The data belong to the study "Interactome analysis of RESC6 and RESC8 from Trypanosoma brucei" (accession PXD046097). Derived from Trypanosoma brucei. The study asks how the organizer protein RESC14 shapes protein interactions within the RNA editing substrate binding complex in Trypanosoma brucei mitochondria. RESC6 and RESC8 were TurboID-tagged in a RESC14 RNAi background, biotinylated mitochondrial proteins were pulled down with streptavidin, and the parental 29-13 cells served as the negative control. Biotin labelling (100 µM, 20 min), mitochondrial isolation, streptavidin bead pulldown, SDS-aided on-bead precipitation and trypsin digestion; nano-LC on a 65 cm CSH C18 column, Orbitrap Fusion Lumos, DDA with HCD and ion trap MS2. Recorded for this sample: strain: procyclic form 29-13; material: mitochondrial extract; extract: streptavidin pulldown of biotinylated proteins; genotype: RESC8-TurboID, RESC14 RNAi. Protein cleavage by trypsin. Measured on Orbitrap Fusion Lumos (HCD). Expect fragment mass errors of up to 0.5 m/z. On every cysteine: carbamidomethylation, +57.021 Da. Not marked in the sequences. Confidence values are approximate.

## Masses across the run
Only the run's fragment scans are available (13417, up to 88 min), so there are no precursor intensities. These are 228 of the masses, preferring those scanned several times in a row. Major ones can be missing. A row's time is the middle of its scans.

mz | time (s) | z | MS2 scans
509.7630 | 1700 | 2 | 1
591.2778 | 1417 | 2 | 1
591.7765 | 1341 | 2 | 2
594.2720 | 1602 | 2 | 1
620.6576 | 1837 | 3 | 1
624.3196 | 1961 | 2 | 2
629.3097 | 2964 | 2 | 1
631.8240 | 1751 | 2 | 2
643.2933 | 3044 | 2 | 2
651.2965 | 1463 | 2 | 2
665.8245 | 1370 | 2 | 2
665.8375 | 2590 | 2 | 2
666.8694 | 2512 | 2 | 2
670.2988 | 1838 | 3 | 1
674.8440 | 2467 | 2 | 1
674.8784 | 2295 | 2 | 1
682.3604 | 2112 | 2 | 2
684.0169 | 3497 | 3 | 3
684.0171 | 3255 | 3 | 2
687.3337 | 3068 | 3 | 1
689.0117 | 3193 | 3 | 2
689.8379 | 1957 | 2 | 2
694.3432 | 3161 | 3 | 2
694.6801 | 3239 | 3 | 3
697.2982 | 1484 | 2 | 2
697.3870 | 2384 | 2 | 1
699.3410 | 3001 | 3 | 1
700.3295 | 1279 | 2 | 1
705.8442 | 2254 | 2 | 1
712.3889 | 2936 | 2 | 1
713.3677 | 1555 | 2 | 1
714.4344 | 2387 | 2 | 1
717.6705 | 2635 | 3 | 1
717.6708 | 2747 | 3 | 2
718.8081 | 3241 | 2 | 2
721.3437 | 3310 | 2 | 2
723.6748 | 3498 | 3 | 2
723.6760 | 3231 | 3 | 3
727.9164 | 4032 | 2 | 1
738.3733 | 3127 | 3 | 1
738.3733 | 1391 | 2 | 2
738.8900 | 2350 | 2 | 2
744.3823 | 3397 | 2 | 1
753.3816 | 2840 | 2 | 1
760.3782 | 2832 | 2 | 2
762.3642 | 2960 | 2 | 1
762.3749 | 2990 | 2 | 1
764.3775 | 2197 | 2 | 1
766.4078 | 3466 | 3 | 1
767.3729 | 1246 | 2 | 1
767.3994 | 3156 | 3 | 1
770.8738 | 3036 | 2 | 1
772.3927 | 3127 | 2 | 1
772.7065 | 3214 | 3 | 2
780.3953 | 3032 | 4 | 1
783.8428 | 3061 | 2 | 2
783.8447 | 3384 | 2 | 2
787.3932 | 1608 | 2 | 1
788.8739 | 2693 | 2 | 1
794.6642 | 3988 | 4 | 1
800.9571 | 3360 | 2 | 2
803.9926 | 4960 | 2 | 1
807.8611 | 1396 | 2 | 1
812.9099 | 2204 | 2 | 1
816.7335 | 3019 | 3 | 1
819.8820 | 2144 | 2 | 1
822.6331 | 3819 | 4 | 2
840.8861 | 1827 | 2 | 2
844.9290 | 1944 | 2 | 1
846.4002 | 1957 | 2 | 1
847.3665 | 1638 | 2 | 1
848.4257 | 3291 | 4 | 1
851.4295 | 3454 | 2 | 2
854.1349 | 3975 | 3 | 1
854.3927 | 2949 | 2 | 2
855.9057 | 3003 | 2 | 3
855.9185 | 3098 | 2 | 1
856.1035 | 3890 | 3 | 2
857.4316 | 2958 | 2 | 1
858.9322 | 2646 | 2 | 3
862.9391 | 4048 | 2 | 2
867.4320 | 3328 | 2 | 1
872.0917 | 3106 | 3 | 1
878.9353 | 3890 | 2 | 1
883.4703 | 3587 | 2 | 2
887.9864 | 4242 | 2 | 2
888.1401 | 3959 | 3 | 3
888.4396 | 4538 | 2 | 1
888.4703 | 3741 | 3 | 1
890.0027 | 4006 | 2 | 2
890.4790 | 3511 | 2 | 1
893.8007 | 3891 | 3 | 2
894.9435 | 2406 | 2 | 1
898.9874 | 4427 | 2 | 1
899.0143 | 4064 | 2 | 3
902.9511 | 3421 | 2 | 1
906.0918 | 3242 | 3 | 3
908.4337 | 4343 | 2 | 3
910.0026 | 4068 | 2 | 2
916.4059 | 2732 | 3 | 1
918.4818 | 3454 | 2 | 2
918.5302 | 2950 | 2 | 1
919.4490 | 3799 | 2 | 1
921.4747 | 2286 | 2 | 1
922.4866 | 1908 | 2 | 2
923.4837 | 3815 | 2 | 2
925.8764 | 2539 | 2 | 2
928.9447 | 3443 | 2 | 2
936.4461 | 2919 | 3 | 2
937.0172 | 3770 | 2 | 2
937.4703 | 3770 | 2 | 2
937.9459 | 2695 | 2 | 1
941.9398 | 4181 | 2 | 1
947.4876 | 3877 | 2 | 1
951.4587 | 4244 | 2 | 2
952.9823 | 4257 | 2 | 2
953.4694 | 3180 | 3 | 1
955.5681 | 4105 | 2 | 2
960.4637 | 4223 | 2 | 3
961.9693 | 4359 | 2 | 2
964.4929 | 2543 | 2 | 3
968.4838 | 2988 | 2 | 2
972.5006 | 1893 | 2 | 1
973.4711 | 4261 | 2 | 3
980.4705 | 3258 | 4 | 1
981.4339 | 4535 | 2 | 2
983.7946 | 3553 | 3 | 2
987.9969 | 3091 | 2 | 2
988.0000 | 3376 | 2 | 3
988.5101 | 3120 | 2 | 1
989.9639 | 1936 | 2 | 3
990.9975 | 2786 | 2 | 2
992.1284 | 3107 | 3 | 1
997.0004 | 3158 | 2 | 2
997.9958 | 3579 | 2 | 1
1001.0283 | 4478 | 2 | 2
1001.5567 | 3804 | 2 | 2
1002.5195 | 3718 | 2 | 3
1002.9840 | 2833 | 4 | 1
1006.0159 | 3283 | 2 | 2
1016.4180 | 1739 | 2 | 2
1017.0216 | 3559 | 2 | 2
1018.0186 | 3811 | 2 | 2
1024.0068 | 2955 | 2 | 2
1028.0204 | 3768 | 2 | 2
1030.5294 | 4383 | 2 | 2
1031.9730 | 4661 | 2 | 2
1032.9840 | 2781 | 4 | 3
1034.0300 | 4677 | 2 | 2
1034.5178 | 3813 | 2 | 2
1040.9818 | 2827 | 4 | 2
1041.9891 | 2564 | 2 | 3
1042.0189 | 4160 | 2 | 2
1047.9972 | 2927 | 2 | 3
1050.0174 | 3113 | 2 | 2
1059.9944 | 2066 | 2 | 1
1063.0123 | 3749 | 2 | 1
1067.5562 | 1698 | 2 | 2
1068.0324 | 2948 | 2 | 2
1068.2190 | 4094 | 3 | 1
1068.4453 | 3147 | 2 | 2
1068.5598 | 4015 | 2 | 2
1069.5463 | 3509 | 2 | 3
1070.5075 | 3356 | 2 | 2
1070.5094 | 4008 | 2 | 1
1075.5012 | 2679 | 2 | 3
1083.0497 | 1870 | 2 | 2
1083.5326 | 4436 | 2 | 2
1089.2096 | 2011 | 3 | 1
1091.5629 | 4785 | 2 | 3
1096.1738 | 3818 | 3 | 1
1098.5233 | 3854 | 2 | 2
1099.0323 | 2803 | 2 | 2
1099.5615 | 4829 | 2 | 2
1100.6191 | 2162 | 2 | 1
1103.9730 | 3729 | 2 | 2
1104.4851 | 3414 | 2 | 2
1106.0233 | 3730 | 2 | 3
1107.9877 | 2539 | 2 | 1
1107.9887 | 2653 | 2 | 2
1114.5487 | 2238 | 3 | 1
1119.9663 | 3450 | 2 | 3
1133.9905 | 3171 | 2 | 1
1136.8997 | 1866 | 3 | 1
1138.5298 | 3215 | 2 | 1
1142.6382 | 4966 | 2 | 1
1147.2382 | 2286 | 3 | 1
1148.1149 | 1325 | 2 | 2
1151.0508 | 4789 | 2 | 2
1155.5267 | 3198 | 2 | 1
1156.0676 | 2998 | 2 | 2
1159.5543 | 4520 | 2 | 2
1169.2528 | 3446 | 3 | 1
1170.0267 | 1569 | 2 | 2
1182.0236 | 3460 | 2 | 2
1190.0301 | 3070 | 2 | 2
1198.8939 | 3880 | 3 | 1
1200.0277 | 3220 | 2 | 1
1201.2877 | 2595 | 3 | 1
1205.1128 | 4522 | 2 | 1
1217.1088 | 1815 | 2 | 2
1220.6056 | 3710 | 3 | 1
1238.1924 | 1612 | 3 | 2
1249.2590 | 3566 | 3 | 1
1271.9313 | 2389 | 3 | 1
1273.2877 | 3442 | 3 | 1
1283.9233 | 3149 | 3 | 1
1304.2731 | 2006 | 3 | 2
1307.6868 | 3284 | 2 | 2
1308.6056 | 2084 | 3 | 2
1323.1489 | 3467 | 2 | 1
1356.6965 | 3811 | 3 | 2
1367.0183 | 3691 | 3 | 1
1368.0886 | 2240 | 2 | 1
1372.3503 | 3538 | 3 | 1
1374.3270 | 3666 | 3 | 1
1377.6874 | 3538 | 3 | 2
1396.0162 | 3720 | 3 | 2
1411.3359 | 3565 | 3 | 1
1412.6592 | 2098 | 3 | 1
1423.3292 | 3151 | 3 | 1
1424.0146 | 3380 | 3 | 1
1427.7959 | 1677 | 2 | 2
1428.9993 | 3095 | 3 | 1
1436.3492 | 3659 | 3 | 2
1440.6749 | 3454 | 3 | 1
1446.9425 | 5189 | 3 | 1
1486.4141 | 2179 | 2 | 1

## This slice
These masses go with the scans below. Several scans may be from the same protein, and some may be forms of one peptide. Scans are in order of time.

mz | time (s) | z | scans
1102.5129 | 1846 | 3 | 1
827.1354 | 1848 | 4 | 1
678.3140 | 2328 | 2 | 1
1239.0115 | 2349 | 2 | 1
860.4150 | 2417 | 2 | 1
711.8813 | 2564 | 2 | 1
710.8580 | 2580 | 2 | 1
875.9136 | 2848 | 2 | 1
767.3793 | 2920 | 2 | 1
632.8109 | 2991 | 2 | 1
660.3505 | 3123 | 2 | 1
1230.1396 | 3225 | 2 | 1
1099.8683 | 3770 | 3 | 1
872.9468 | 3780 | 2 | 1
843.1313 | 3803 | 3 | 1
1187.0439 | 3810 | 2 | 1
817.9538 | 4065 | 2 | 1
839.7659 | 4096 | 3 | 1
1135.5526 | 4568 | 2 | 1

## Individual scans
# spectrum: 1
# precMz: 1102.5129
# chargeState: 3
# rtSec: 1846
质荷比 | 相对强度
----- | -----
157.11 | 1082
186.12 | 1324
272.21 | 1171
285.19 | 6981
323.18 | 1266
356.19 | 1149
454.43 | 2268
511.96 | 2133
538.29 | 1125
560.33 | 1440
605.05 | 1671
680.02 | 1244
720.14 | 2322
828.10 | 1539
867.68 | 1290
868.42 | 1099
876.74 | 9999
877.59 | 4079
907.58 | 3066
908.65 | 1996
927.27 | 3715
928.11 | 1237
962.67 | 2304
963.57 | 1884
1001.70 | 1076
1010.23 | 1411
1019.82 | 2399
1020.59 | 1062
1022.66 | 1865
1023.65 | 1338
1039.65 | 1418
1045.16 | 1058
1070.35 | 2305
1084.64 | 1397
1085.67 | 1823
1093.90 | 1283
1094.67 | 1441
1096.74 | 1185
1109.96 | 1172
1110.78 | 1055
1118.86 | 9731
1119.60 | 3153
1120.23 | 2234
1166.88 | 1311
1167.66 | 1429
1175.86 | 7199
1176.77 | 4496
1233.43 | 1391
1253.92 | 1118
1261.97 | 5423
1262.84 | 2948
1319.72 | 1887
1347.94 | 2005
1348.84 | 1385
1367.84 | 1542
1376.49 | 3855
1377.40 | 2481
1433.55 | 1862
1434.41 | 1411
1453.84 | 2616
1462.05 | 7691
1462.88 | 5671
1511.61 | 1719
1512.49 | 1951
What it could be:
- VGQVGNGGDGDNPTNATPSETEADDAHGLTRPR (0.99)
Source protein: Uncharacterized protein (Tb08.5H5.720, Q57UI2)
Fragment ions: 876.74 [y16++], 1118.86 [y21++], 1462.05 [y29++], 1175.86 [y22++], 285.19 [b3], 1261.97 [y24++], 1376.49 [y27++], 927.27 [y17++], 1119.60 [y10-H2O], 907.58 [y8], 1453.84 [b16], 1019.82 [y19++], 720.14 [y13++], 1070.35 [b12 or y20++], 962.67 [y18++], 454.43 [y8++], 511.96 [y9++], 1347.94 [y26++], 908.65 [y8 isotope], 1022.66 [y9], 1433.55 [y28++], 1511.61 [y30++], 605.05 [y11++], 828.10 [y15++], 1167.66 [b13], 1233.43 [y23++], 1023.65 [y9 isotope], 867.68 [y16-H2O++], 1096.74 [p-H2O+++], 272.21 [y2], 538.29 [b6-NH3], 157.11 [b2]

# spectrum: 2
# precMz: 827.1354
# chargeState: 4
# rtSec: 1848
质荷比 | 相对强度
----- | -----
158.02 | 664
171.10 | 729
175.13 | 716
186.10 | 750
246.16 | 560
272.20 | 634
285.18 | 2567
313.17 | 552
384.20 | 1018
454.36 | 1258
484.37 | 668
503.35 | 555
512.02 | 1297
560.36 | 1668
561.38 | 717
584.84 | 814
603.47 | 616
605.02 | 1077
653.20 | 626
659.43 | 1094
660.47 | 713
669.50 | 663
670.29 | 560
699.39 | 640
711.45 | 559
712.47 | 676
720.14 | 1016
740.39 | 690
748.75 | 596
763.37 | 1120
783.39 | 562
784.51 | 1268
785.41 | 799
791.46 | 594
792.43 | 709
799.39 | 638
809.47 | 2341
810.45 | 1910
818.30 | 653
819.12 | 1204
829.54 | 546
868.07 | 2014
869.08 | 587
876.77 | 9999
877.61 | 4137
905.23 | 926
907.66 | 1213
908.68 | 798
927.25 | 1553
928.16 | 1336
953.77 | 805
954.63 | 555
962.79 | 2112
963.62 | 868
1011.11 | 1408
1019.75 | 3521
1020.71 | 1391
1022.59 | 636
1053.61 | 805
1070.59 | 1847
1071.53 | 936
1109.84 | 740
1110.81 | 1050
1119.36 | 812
The same neutral mass as scan 1, at another charge and at about the same time. The peaks in common include that scan's y9, y9++, y11++, y13++, y16++, y17++, y18++ and y19++.
What it could be:
- VGQVGNGGDGDNPTNATPSETEADDAHGLTRPR (0.99)
Source protein: Uncharacterized protein (Tb08.5H5.720, Q57UI2)
Fragment ions: 876.77 [y16++], 1019.75 [y19++], 285.18 [b3], 962.79 [y18++], 1070.59 [b12], 927.25 [y17++], 512.02 [y9++], 784.51 [b9], 454.36 [y8++], 907.66 [y8], 605.02 [y11++], 384.20 [b4], 720.14 [y13++], 1071.53 [b12 isotope], 953.77 [y18-H2O++], 1053.61 [b12-NH3], 785.41 [b9 isotope], 908.68 [y8 isotope], 175.13 [y1], 699.39 [y6], 1022.59 [y9], 272.20 [y2]

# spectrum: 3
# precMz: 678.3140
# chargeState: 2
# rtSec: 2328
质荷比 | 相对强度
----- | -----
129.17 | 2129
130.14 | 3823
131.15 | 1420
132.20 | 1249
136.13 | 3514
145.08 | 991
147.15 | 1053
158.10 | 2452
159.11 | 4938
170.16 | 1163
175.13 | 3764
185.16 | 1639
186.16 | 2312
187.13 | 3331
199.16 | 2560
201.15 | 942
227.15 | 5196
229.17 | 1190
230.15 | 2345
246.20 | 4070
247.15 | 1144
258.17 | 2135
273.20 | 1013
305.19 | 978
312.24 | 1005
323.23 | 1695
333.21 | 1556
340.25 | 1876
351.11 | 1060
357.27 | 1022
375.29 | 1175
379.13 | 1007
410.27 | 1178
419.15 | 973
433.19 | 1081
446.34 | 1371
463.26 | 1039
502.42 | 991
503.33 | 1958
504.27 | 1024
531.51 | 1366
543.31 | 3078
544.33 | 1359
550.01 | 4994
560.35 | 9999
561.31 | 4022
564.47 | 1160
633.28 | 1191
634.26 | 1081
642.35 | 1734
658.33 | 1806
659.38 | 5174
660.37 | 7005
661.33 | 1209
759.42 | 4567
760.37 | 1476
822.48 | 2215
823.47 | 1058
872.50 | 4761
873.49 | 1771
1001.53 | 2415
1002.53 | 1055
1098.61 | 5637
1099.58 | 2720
What it could be:
- AWPEITDCAHR (0.99)
Source protein: Paraflagellar rod protein (Tb03.5L5.480, Q580U4)
Fragment ions: 1098.61 [y9], 550.01 [y9++], 159.11 [imm(W)], 872.50 [y7], 759.42 [y6], 175.13 [y1], 543.31 [y4], 1099.58 [y9 isotope], 1001.53 [y8], 230.15 [a2], 258.17 [b2], 658.33 [y5], 873.49 [y7 isotope], 760.37 [y6 isotope], 544.33 [y4 isotope], 1002.53 [y8 isotope], 312.24 [y2]

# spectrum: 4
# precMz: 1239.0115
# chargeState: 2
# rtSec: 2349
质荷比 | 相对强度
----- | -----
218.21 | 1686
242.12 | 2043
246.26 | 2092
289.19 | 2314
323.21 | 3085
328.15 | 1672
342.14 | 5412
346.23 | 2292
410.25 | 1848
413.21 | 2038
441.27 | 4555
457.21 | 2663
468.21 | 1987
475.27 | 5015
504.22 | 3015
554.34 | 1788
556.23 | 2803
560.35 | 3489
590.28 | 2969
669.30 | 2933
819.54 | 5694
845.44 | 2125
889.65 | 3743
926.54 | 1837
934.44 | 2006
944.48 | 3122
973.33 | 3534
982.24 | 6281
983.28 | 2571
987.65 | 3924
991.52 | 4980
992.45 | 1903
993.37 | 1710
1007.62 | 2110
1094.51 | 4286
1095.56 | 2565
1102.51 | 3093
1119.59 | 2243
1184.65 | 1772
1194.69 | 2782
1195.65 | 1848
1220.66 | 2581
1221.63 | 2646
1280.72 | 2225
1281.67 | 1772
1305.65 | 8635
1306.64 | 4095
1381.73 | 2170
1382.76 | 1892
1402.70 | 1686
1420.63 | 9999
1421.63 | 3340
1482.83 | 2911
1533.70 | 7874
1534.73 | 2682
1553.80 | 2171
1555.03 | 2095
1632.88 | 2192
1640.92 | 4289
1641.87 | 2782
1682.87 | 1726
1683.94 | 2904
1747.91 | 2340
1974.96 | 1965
What it could be:
- ASTEDPEDVIDGEQGDGGDDGEAAK (0.99)
Source protein: Methyltransferase (Tb11.02.2710, Q385R2)
Fragment ions: 1420.63 [y15], 1305.65 [y14], 1533.70 [y16], 819.54 [y9], 475.27 [y5], 991.52 [y11], 1306.64 [y14 isotope], 987.65 [y20++], 560.35 [y12++], 1421.63 [y15 isotope], 944.48 [b9], 504.22 [b5], 590.28 [y6], 1194.69 [y24-H2O++], 1534.73 [y16 isotope], 457.21 [y5-H2O], 1747.91 [y18], 289.19 [y3], 1119.59 [y12], 1632.88 [y17], 845.44 [b8], 242.12 [b3-H2O], 934.44 [y10], 992.45 [y11 isotope], 926.54 [b9-H2O], 218.21 [y2], 1402.70 [y15-H2O]

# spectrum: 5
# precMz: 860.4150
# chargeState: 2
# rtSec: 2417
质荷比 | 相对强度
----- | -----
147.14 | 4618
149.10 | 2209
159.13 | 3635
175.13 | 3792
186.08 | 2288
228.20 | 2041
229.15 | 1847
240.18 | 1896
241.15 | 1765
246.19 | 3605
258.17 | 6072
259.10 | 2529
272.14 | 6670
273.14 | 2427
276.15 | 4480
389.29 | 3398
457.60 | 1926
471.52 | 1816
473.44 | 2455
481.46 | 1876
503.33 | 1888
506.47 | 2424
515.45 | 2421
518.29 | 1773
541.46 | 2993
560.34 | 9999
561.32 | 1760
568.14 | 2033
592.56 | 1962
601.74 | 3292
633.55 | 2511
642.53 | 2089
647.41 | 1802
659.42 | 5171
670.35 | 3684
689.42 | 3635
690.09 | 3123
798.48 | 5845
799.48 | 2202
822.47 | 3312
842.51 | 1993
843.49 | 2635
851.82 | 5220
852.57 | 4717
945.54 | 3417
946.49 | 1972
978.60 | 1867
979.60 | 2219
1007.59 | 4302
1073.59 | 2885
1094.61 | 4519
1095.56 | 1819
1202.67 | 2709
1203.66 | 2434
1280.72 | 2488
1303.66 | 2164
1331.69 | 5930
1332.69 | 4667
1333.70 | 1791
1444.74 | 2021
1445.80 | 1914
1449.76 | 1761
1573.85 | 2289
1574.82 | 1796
What it could be:
- KEEEMYMYARLTR (0.99)
Source protein: Paraflagellar rod protein (Tb03.5L5.480, Q580U4)
Fragment ions: 258.17 [b2], 1331.69 [b10], 851.82 [p-H2O++], 1332.69 [b10 isotope], 276.15 [y2], 175.13 [y1], 389.29 [y3], 1073.59 [y8], 1444.74 [b11 or y11-H2O], 240.18 [b2-H2O], 647.41 [b5], 1333.70 [y10]

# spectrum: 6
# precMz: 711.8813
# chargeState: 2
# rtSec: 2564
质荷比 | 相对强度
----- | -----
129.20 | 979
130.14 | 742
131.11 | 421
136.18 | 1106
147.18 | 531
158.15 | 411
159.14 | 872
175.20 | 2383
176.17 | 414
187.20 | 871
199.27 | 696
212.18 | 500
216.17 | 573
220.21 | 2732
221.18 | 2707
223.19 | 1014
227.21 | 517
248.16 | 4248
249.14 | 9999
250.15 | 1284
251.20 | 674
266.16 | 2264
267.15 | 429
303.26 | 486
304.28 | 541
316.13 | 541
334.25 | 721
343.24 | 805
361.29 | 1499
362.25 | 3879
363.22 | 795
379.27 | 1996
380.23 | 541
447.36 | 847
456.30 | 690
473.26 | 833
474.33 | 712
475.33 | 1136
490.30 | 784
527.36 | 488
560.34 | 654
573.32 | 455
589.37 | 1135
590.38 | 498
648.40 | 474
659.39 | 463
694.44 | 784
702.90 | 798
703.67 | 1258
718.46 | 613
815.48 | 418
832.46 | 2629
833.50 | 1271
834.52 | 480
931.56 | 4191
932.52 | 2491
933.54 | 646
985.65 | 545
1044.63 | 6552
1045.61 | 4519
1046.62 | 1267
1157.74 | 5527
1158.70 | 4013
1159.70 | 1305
What it could be:
- QHIIVNEVWER (0.99)
Source protein: Paraflagellar rod protein (Tb03.5L5.480, Q580U4)
Fragment ions: 249.14 [b2-NH3], 1044.63 [y8], 1157.74 [y9], 1045.61 [y8 isotope], 248.16 [b2-H2O], 931.56 [y7], 1158.70 [y9 isotope], 362.25 [b3-NH3], 832.46 [y6], 932.52 [y7 isotope], 175.20 [y1], 266.16 [b2], 379.27 [b3], 361.29 [b3-H2O], 833.50 [y6 isotope], 475.33 [b4-NH3], 589.37 [y4], 159.14 [imm(W)], 473.26 [y3-NH3], 702.90 [p-H2O++], 363.22 [b3-NH3 isotope], 490.30 [y3], 933.54 [b8], 718.46 [y5], 304.28 [y2], 380.23 [b3 isotope], 590.38 [y4 isotope], 834.52 [b7], 573.32 [b5-H2O], 815.48 [y6-NH3], 158.15 [y1-NH3]

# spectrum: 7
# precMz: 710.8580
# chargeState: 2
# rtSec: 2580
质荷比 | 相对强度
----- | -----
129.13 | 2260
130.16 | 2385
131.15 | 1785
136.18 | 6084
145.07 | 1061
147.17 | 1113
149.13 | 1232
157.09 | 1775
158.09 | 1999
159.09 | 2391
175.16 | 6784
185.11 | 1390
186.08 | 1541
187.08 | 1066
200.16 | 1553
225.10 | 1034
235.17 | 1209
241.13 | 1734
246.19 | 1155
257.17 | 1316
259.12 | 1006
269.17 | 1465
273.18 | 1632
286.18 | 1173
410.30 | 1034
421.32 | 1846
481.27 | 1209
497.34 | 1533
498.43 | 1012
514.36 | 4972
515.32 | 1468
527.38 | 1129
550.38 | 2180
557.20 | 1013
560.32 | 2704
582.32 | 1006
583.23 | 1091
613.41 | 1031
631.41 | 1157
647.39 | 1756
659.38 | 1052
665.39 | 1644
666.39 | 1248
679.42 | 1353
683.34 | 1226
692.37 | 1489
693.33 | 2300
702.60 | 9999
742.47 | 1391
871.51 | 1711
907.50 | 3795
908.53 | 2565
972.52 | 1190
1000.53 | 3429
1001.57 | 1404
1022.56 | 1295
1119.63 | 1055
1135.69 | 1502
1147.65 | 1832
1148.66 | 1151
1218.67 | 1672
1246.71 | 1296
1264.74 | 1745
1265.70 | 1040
What it could be:
- REIDVEEEFVR (0.99)
Source protein: Paraflagellar rod protein (Tb03.5L5.480, Q580U4)
Fragment ions: 175.16 [y1], 514.36 [b4], 907.50 [y7], 1000.53 [b8], 908.53 [y7 isotope], 129.13 [a1], 550.38 [y4], 421.32 [y3], 1147.65 [b9], 157.09 [y1-H2O], 1264.74 [y10], 871.51 [b7], 1218.67 [a10], 497.34 [b4-NH3], 1135.69 [y9], 515.32 [b4 isotope], 269.17 [b2-NH3], 1001.57 [b8 isotope], 742.47 [b6], 679.42 [y5], 1246.71 [b10], 1022.56 [y8], 972.52 [a8], 286.18 [b2], 1148.66 [b9 isotope], 1119.63 [a9], 1265.70 [y10 isotope], 613.41 [b5]

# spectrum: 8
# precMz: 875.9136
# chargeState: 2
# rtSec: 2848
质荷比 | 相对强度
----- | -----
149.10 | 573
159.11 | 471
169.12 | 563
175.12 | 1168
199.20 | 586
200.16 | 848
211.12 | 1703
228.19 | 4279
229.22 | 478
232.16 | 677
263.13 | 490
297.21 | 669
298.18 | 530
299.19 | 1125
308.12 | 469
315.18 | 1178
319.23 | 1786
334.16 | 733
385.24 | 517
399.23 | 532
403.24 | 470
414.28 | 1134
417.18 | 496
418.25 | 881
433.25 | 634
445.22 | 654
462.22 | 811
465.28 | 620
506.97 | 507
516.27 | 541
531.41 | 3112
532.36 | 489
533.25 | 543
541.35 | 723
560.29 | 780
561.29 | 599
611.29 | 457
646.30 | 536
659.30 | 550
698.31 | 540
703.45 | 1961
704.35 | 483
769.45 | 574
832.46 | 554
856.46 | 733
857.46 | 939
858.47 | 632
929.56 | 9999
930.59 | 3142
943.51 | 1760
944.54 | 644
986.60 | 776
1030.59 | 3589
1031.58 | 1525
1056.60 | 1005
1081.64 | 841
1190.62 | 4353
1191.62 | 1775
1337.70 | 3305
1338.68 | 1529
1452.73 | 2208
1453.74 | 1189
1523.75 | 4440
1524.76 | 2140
What it could be:
- VQADFCTPEGDLVSGR (0.99)
Source protein: Methyltransferase (Tb11.02.2710, Q385R2)
Fragment ions: 929.56 [y9], 1523.75 [y14], 1190.62 [y11], 228.19 [b2], 1030.59 [y10], 1337.70 [y12], 930.59 [y9 isotope], 531.41 [y5], 1452.73 [y13], 1524.76 [y14 isotope], 703.45 [y7], 319.23 [y3], 1191.62 [y11 isotope], 211.12 [b2-NH3], 1338.68 [y12 isotope], 1031.58 [y10 isotope], 1453.74 [y13 isotope], 175.12 [y1], 414.28 [b4], 299.19 [b3], 418.25 [y4], 200.16 [a2], 232.16 [y2], 465.28 [y9++], 561.29 [b5], 832.46 [y8], 533.25 [a5], 646.30 [y6], 506.97 [y10-H2O++], 532.36 [y5 isotope]

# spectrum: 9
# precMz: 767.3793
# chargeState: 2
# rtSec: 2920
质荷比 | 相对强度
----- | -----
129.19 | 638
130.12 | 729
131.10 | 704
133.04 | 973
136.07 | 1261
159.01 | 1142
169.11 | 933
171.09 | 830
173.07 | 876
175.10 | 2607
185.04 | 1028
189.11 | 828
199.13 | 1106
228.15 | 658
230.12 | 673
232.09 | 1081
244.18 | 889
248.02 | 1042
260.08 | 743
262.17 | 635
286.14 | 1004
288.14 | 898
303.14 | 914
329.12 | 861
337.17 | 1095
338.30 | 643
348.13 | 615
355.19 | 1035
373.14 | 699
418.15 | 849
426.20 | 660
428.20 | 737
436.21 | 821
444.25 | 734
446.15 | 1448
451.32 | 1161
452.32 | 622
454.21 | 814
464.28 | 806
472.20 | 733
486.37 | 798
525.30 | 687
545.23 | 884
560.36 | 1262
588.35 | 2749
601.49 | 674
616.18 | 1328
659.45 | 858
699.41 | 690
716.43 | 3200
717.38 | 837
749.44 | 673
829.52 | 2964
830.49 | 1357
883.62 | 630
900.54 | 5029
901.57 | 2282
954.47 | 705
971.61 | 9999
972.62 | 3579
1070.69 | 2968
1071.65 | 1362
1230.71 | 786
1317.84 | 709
What it could be:
- ESSCVAALQHYLR (0.99)
Source protein: Uncharacterized protein (Tb08.5H5.720, Q57UI2)
Fragment ions: 971.61 [y8], 900.54 [y7], 972.62 [y8 isotope], 716.43 [y5], 1070.69 [y9], 829.52 [y6], 588.35 [y4], 175.10 [y1], 901.57 [y7 isotope], 446.15 [b4-H2O], 1071.65 [y9 isotope], 830.49 [y6 isotope], 616.18 [y10++ or b6-H2O], 136.07 [imm(Y)], 451.32 [y3], 199.13 [b2-H2O], 286.14 [b3-H2O], 288.14 [y2], 545.23 [b5-H2O], 659.45 [y11++], 717.38 [y5 isotope], 189.11 [a2], 436.21 [a4], 464.28 [b4], 486.37 [y8++], 1230.71 [y10], 1317.84 [y11], 954.47 [y8-NH3], 699.41 [y5-NH3], 883.62 [y7-NH3]

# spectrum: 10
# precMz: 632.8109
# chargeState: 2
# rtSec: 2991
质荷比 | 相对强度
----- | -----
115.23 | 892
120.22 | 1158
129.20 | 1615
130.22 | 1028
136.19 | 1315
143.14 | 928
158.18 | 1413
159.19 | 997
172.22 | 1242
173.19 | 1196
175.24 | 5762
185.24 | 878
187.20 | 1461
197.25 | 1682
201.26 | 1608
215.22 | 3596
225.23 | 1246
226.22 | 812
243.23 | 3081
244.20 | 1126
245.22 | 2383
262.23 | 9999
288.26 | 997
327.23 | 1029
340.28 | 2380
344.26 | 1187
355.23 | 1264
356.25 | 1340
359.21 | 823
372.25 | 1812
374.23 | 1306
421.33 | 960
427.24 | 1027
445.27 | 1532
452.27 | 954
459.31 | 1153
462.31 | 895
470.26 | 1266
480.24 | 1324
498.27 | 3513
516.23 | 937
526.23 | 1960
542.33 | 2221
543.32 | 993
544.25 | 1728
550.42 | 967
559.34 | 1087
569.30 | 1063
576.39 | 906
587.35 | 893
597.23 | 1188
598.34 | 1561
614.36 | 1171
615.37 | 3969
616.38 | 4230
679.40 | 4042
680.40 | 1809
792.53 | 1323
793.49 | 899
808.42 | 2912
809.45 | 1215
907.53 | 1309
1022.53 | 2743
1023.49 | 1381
Against scan 7, the neutral mass is about 156.09 Da lighter. Recurring here: that scan's y1, y3, y4, y5, y7 and y8.
What it could be:
- EIDVEEEFVR (0.99)
Source protein: Paraflagellar rod protein (Tb03.5L5.480, Q580U4)
Fragment ions: 175.24 [y1], 679.40 [y5], 215.22 [a2], 243.23 [b2], 808.42 [y6], 1022.53 [y8], 340.28 [b3-H2O or y5++], 680.40 [y5 isotope], 158.18 [y1-NH3], 1023.49 [y8 isotope], 907.53 [y7], 225.23 [b2-H2O], 809.45 [y6 isotope], 120.22 [imm(F)], 550.42 [y4], 421.33 [y3]

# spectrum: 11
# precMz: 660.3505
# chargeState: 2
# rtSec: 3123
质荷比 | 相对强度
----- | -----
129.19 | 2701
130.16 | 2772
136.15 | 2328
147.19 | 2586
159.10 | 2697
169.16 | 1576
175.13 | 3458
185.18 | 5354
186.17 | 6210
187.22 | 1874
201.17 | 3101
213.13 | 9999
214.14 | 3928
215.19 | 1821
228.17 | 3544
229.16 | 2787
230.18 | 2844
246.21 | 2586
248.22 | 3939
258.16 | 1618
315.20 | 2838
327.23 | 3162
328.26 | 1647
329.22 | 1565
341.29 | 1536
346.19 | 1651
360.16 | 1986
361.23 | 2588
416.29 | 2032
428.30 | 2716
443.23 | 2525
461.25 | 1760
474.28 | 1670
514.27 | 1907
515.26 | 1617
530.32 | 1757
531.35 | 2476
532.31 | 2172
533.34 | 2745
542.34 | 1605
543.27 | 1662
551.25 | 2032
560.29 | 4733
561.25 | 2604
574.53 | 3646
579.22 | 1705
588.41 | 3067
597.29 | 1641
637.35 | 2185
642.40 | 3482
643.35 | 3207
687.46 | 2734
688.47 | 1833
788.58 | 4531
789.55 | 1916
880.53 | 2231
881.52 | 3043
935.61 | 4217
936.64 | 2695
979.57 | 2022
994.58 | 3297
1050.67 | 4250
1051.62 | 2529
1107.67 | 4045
What it could be:
- GDPDFTVNIITK (0.99)
Source protein: RNA uridylyltransferase (Tb11.02.5820, Q384M3)
Fragment ions: 788.58 [y7], 1050.67 [y9], 935.61 [y8], 248.22 [y2], 574.53 [y10++], 588.41 [y5], 230.18 [y2-H2O], 130.16 [y1-NH3], 687.46 [y6], 129.19 [y1-H2O], 936.64 [y8 isotope], 361.23 [y3], 147.19 [y1], 1051.62 [y9 isotope], 789.55 [y7 isotope], 514.27 [b5-H2O], 474.28 [y4]

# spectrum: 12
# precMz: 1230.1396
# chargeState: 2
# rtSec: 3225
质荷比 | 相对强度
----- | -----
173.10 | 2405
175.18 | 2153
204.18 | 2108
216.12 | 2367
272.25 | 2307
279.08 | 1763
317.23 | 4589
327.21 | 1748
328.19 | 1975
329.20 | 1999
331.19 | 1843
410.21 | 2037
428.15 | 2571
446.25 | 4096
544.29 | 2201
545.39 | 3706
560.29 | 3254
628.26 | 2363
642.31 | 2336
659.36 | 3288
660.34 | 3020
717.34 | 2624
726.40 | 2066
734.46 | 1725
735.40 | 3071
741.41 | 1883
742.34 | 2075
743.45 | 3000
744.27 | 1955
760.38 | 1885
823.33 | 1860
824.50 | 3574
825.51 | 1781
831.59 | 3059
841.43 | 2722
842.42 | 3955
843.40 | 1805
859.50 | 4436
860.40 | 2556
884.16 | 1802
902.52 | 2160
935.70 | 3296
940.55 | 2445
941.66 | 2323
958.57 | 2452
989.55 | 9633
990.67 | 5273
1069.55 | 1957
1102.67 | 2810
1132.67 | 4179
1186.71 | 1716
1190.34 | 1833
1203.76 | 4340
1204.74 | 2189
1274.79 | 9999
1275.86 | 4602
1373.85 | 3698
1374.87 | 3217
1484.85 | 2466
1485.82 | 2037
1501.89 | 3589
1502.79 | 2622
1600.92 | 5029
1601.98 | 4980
What it could be:
- TVTNTENVVQVATISANGDVELGK (0.99)
Source protein: Chaperonin HSP60, mitochondrial (HSP60, Q37683)
Fragment ions: 1274.79 [y13], 989.55 [y10], 990.67 [y10 isotope], 1600.92 [y16], 1601.98 [y16 isotope], 1275.86 [y13 isotope], 317.23 [y3], 859.50 [b8], 1203.76 [y12], 446.25 [y4], 842.42 [b8-NH3], 545.39 [y5], 1373.85 [y14], 1501.89 [y15], 1374.87 [y14 isotope], 831.59 [y8], 743.45 [b7-NH3], 1102.67 [y11], 841.43 [b8-H2O], 717.34 [y7], 1502.79 [y15 isotope], 860.40 [b8 isotope], 1484.85 [y15-NH3], 958.57 [b9], 940.55 [b9-H2O], 173.10 [a2], 1204.74 [y12 isotope], 902.52 [y9], 204.18 [y2], 742.34 [b7-H2O], 1485.82 [y15-NH3 isotope], 1069.55 [b10-NH3], 760.38 [b7], 843.40 [b8-NH3 isotope], 1186.71 [y12-NH3]

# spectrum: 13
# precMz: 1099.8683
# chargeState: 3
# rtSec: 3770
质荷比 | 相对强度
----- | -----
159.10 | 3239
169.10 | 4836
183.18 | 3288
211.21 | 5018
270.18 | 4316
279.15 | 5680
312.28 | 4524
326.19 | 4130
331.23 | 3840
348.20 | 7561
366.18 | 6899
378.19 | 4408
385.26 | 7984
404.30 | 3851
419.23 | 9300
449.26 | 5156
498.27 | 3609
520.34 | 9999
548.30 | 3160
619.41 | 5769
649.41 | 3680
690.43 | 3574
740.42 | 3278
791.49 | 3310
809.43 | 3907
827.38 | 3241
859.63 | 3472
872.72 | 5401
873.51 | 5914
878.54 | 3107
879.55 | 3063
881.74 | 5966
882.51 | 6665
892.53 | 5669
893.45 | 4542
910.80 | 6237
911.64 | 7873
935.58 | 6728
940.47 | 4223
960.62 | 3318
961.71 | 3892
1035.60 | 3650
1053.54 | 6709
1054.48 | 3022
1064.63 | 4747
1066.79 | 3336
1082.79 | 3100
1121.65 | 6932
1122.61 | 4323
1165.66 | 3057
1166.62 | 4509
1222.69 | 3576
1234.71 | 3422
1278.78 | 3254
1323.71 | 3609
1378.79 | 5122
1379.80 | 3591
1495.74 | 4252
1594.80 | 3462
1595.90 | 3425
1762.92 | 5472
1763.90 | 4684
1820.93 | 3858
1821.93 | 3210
What it could be:
- IISSFSCEEIPLTPLDGDTTGEGSTAVTGGASK (0.99)
Source protein: Uncharacterized protein (Tb08.5H5.720, Q57UI2)
Fragment ions: 520.34 [y6], 419.23 [y5], 1121.65 [y13], 935.58 [y11], 1053.54 [b9], 619.41 [y7], 1064.63 [y12], 1166.62 [b10], 1122.61 [y13 isotope], 1495.74 [y17], 961.71 [y21++], 1820.93 [y20], 1323.71 [y15], 1222.69 [y14], 690.43 [y8], 1066.79 [y23++], 791.49 [y9], 1821.93 [y20 isotope], 548.30 [b5], 878.54 [y10], 1054.48 [b9 isotope]

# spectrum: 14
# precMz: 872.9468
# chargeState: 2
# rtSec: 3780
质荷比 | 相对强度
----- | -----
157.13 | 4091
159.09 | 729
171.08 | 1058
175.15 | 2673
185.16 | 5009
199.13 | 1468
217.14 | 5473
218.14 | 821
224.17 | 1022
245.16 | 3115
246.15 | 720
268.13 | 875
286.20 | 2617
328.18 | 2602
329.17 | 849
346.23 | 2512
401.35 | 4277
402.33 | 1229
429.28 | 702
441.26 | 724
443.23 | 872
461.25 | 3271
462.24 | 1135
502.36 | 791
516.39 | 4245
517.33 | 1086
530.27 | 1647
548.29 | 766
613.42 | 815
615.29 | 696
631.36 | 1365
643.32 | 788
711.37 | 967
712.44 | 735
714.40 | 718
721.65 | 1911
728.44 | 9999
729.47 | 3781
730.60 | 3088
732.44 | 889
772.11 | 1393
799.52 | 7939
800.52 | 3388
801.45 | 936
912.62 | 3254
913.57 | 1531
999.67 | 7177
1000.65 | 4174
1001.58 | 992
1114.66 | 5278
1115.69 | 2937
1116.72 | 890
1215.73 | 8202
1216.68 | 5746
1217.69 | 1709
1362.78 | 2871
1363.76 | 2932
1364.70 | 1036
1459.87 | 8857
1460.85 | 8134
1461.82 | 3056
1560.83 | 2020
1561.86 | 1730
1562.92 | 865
What it could be:
- SPTPFTDSLAPDDLLR (0.99)
Source protein: Uncharacterized protein (Tb09.160.1790, Q38FL2)
Fragment ions: 728.44 [y6], 1459.87 [y13], 1215.73 [y11], 1460.85 [y13 isotope], 799.52 [y7], 999.67 [y9], 1216.68 [y11 isotope], 1114.66 [y10], 185.16 [b2], 401.35 [y3], 516.39 [y4], 1000.65 [y9 isotope], 157.13 [a2 or y1-H2O], 729.47 [y6 isotope], 800.52 [y7 isotope], 912.62 [y8], 1115.69 [y10 isotope], 1363.76 [y12 isotope], 1362.78 [y12], 175.15 [y1], 286.20 [b3], 1560.83 [y14], 721.65 [y13-H2O++], 1561.86 [y14 isotope], 530.27 [b5], 913.57 [y8 isotope], 772.11 [y14-H2O++], 631.36 [b6 or y5], 402.33 [y3 isotope], 517.33 [y4 isotope], 711.37 [y6-NH3], 268.13 [b3-H2O], 613.42 [b6-H2O or y5-H2O], 502.36 [a5]

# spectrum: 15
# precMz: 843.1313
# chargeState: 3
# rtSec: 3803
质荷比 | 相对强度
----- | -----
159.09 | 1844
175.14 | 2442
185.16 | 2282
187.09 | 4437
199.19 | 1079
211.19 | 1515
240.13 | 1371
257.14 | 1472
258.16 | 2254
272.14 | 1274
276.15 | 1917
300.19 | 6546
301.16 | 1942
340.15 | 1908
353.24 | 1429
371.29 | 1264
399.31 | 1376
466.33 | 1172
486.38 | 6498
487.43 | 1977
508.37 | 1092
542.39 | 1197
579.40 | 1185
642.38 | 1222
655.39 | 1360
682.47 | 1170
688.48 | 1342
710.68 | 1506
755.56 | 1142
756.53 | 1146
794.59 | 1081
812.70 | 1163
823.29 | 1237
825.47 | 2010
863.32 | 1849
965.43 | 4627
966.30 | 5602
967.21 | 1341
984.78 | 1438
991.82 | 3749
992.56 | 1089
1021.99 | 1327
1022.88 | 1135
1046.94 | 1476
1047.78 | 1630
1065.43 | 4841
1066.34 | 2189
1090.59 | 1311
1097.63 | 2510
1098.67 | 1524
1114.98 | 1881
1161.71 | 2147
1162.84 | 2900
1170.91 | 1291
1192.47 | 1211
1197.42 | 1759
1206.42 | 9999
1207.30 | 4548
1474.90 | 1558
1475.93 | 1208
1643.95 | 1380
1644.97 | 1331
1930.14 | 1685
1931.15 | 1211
What it could be:
- GELVFGSLHLFYRPQTPVPLEK (0.90)
Source protein: Uncharacterized protein (Tb08.5H5.720, Q57UI2)
Fragment ions: 300.19 [b3], 486.38 [y4], 1065.43 [y18++], 187.09 [b2], 991.82 [y17++], 258.16 [y2-H2O], 487.43 [y4 isotope], 276.15 [y2], 1114.98 [y19++], 863.32 [y14++], 159.09 [a2], 1474.90 [y12], 710.68 [y18+++], 399.31 [b4], 655.39 [y11-H2O++ or y17-H2O+++], 1021.99 [b18++], 272.14 [a3], 371.29 [y3-H2O or a4], 1475.93 [y12 isotope], 682.47 [y6], 794.59 [y13++ or b21+++]

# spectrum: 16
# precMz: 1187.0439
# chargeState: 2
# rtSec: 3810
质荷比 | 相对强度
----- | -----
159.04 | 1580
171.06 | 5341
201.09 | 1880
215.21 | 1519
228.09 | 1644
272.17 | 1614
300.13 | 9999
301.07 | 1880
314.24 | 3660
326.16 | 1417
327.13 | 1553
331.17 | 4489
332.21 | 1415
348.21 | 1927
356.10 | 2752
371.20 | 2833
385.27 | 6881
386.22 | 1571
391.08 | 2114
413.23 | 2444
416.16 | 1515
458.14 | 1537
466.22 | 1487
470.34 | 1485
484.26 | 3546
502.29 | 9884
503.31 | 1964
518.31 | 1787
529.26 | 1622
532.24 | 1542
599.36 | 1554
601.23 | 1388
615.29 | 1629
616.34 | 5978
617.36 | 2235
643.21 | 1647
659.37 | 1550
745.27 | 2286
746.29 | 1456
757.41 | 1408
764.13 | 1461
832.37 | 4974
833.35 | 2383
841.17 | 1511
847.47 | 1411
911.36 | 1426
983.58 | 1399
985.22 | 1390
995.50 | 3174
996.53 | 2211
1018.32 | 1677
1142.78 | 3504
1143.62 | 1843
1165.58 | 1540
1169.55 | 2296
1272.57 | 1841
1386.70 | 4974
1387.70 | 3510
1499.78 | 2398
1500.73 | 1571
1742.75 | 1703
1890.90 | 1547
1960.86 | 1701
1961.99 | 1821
What it could be:
- VAEIAFDQIDEFYSENPEEK (0.99)
Source protein: DUF4201 domain-containing protein (Tb11.02.0210, Q386P9)
Fragment ions: 300.13 [b3], 502.29 [y4], 385.27 [a4], 616.34 [y5], 171.06 [b2], 832.37 [y7], 1386.70 [y11], 484.26 [b5], 1387.70 [y11 isotope], 995.50 [y8], 413.23 [b4], 1499.78 [y12], 833.35 [y7 isotope], 745.27 [y6], 617.36 [y5 isotope], 996.53 [y8 isotope], 503.31 [y4 isotope], 1961.99 [y16 isotope], 1742.75 [y14], 1960.86 [y16], 272.17 [a3], 1500.73 [y12 isotope], 599.36 [y5-NH3], 466.22 [b5-H2O]

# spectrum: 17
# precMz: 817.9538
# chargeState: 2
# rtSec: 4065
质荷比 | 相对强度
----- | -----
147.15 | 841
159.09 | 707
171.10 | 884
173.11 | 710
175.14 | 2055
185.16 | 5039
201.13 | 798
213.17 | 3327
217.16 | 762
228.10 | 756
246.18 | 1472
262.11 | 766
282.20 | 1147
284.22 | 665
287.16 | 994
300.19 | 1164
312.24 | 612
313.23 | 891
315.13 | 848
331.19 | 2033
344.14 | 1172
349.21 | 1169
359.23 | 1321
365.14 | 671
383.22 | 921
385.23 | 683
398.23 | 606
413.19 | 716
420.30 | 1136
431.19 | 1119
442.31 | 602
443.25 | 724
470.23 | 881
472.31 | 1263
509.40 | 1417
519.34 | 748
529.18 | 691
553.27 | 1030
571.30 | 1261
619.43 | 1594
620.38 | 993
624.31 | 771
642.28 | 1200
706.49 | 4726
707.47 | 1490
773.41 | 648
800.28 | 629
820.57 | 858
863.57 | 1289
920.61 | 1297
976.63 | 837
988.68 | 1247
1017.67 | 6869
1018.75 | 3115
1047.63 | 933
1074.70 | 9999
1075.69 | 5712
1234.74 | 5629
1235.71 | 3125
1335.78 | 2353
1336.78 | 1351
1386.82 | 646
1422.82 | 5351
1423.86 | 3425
What it could be:
- VLSTCGPTLSFLLAR (0.99)
Source protein: Uncharacterized protein (Tb08.5H5.720, Q57UI2)
Fragment ions: 1074.70 [y10], 1017.67 [y9], 1075.69 [y10 isotope], 1234.74 [y11], 1422.82 [y13], 185.16 [a2], 706.49 [y6], 1423.86 [y13 isotope], 213.17 [b2], 1235.71 [y11 isotope], 1018.75 [y9 isotope], 1335.78 [y12], 175.14 [y1], 619.43 [y5], 707.47 [y6 isotope], 246.18 [y2], 509.40 [y9++], 1336.78 [y12 isotope], 359.23 [y3], 920.61 [y8], 472.31 [y4], 300.19 [b3], 282.20 [b3-H2O], 383.22 [b4-H2O], 228.10 [y2-H2O]

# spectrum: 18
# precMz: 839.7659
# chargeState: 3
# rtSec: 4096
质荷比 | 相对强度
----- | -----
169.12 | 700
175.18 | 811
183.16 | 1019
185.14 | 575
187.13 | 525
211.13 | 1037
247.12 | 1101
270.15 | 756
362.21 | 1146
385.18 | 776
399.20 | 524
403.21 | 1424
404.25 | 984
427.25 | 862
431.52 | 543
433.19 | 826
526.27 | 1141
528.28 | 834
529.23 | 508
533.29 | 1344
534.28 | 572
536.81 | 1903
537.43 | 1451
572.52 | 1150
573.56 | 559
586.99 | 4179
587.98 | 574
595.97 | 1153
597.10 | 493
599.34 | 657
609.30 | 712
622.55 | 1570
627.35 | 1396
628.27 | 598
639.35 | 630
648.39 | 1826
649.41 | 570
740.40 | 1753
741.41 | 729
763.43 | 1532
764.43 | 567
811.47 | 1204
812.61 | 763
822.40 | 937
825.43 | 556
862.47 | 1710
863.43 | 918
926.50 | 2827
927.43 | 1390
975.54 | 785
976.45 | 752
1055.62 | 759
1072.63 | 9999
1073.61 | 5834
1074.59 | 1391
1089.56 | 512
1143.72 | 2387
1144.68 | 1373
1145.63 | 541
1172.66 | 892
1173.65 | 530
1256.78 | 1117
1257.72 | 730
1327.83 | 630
What it could be:
- TPAEEVIADYTALAPLVDDEKTR (0.99)
Source protein: Uncharacterized protein (Tb06.4M18.330, Q584U8)
Fragment ions: 1072.63 [y9], 1073.61 [y9 isotope], 586.99 [b11-H2O++], 926.50 [b9], 1143.72 [y10], 536.81 [y9++], 648.39 [y5], 740.40 [b7], 862.47 [y7], 622.55 [b12-H2O++], 763.43 [y6], 627.35 [b6], 927.43 [b9 isotope], 1144.68 [y10 isotope], 533.29 [y4], 811.47 [b8], 595.97 [b11++], 572.52 [y10++], 1256.78 [y11], 863.43 [y7 isotope], 528.28 [b5], 175.18 [y1], 975.54 [y8], 812.61 [b8 isotope], 1055.62 [y9-NH3], 270.15 [b3], 1257.72 [y11 isotope], 741.41 [b7 isotope], 609.30 [b6-H2O], 599.34 [a6], 1327.83 [y12], 628.27 [b6 isotope], 534.28 [y4 isotope], 649.41 [y5 isotope], 764.43 [y6 isotope], 399.20 [b4], 1089.56 [b10]

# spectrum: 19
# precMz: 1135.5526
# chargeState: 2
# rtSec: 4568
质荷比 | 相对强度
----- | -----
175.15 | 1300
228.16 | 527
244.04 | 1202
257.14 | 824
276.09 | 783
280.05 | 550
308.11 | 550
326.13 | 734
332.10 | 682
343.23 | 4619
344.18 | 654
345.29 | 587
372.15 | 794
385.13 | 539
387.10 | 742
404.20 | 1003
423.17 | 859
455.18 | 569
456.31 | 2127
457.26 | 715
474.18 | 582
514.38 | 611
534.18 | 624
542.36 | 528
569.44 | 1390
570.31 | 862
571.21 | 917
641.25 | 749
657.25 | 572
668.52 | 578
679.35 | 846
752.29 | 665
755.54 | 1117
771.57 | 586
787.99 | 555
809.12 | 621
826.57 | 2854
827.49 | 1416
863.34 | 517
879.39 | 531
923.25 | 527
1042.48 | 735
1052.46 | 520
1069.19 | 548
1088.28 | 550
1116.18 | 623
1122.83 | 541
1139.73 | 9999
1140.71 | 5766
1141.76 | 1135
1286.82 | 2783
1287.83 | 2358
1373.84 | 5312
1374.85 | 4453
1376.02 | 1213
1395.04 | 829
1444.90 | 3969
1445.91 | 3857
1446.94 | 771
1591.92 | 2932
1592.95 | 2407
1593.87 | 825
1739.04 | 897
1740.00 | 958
What it could be:
- GAQDCFFASFPTDASVLLPAR (0.99)
Source protein: Uncharacterized protein (Tb08.5H5.720, Q57UI2)
Fragment ions: 1139.73 [y11], 1140.71 [y11 isotope], 1373.84 [y13], 343.23 [y3], 1374.85 [y13 isotope], 1444.90 [y14], 1445.91 [y14 isotope], 1591.92 [y15], 826.57 [y8], 1286.82 [y12], 1592.95 [y15 isotope], 1287.83 [y12 isotope], 456.31 [y4], 827.49 [y8 isotope], 569.44 [y5], 175.15 [y1], 755.54 [y7], 1740.00 [y16 isotope], 1739.04 [y16], 679.35 [b6], 257.14 [b3], 372.15 [b4], 457.26 [y4 isotope], 514.38 [b5-H2O], 668.52 [y6], 1122.83 [y11-NH3], 879.39 [b8-H2O], 228.16 [y2-H2O]

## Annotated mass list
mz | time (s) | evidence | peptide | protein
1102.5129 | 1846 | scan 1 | VGQVGNGGDGDNPTNATPSETEADDAHGLTRPR | Tb08.5H5.720
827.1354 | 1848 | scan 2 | VGQVGNGGDGDNPTNATPSETEADDAHGLTRPR | Tb08.5H5.720
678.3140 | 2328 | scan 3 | AWPEITDCAHR | Tb03.5L5.480
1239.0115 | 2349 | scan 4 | ASTEDPEDVIDGEQGDGGDDGEAAK | Methyltransferase (Q385R2)
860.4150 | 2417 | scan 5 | KEEEMYMYARLTR | Tb03.5L5.480
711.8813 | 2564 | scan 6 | QHIIVNEVWER | Tb03.5L5.480
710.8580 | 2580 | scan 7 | REIDVEEEFVR | Tb03.5L5.480
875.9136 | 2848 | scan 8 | VQADFCTPEGDLVSGR | Methyltransferase (Q385R2)
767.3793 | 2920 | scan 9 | ESSCVAALQHYLR | Tb08.5H5.720
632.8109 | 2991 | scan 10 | EIDVEEEFVR | Tb03.5L5.480
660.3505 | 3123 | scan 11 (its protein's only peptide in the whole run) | GDPDFTVNIITK | RNA uridylyltransferase (Q384M3) (rests on one peptide)
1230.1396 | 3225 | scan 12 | TVTNTENVVQVATISANGDVELGK | HSP60
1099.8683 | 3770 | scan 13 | IISSFSCEEIPLTPLDGDTTGEGSTAVTGGASK | Tb08.5H5.720
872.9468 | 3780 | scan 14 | SPTPFTDSLAPDDLLR | Uncharacterized protein (Q38FL2)
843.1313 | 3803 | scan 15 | GELVFGSLHLFYRPQTPVPLEK | Tb08.5H5.720
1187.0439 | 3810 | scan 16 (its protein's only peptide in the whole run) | VAEIAFDQIDEFYSENPEEK | DUF4201 domain-containing protein (Q386P9) (rests on one peptide)
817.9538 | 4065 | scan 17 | VLSTCGPTLSFLLAR | Tb08.5H5.720
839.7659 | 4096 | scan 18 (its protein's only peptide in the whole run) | TPAEEVIADYTALAPLVDDEKTR | Tb06.4M18.330 (rests on one peptide)
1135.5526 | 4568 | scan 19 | GAQDCFFASFPTDASVLLPAR | Tb08.5H5.720

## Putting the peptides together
- Scans 1, 2, 9, 13, 15, 17 and 19: 6 peptides of Uncharacterized protein (Tb08.5H5.720, Q57UI2). These scans cover residues 138-158, 516-548, 1039-1053, 1083-1095, 1829-1850 and 2286-2318 of its 2880 residues.
- Scans 3, 5, 6, 7 and 10: 5 peptides of Paraflagellar rod protein (Tb03.5L5.480, Q580U4). These scans cover residues 119-129, 617-627, 707-719 and 803-813 of its 2128 residues.
- Scans 4 and 8: 2 peptides of Methyltransferase (Tb11.02.2710, Q385R2). These scans cover residues 423-447 and 832-847 of its 1041 residues.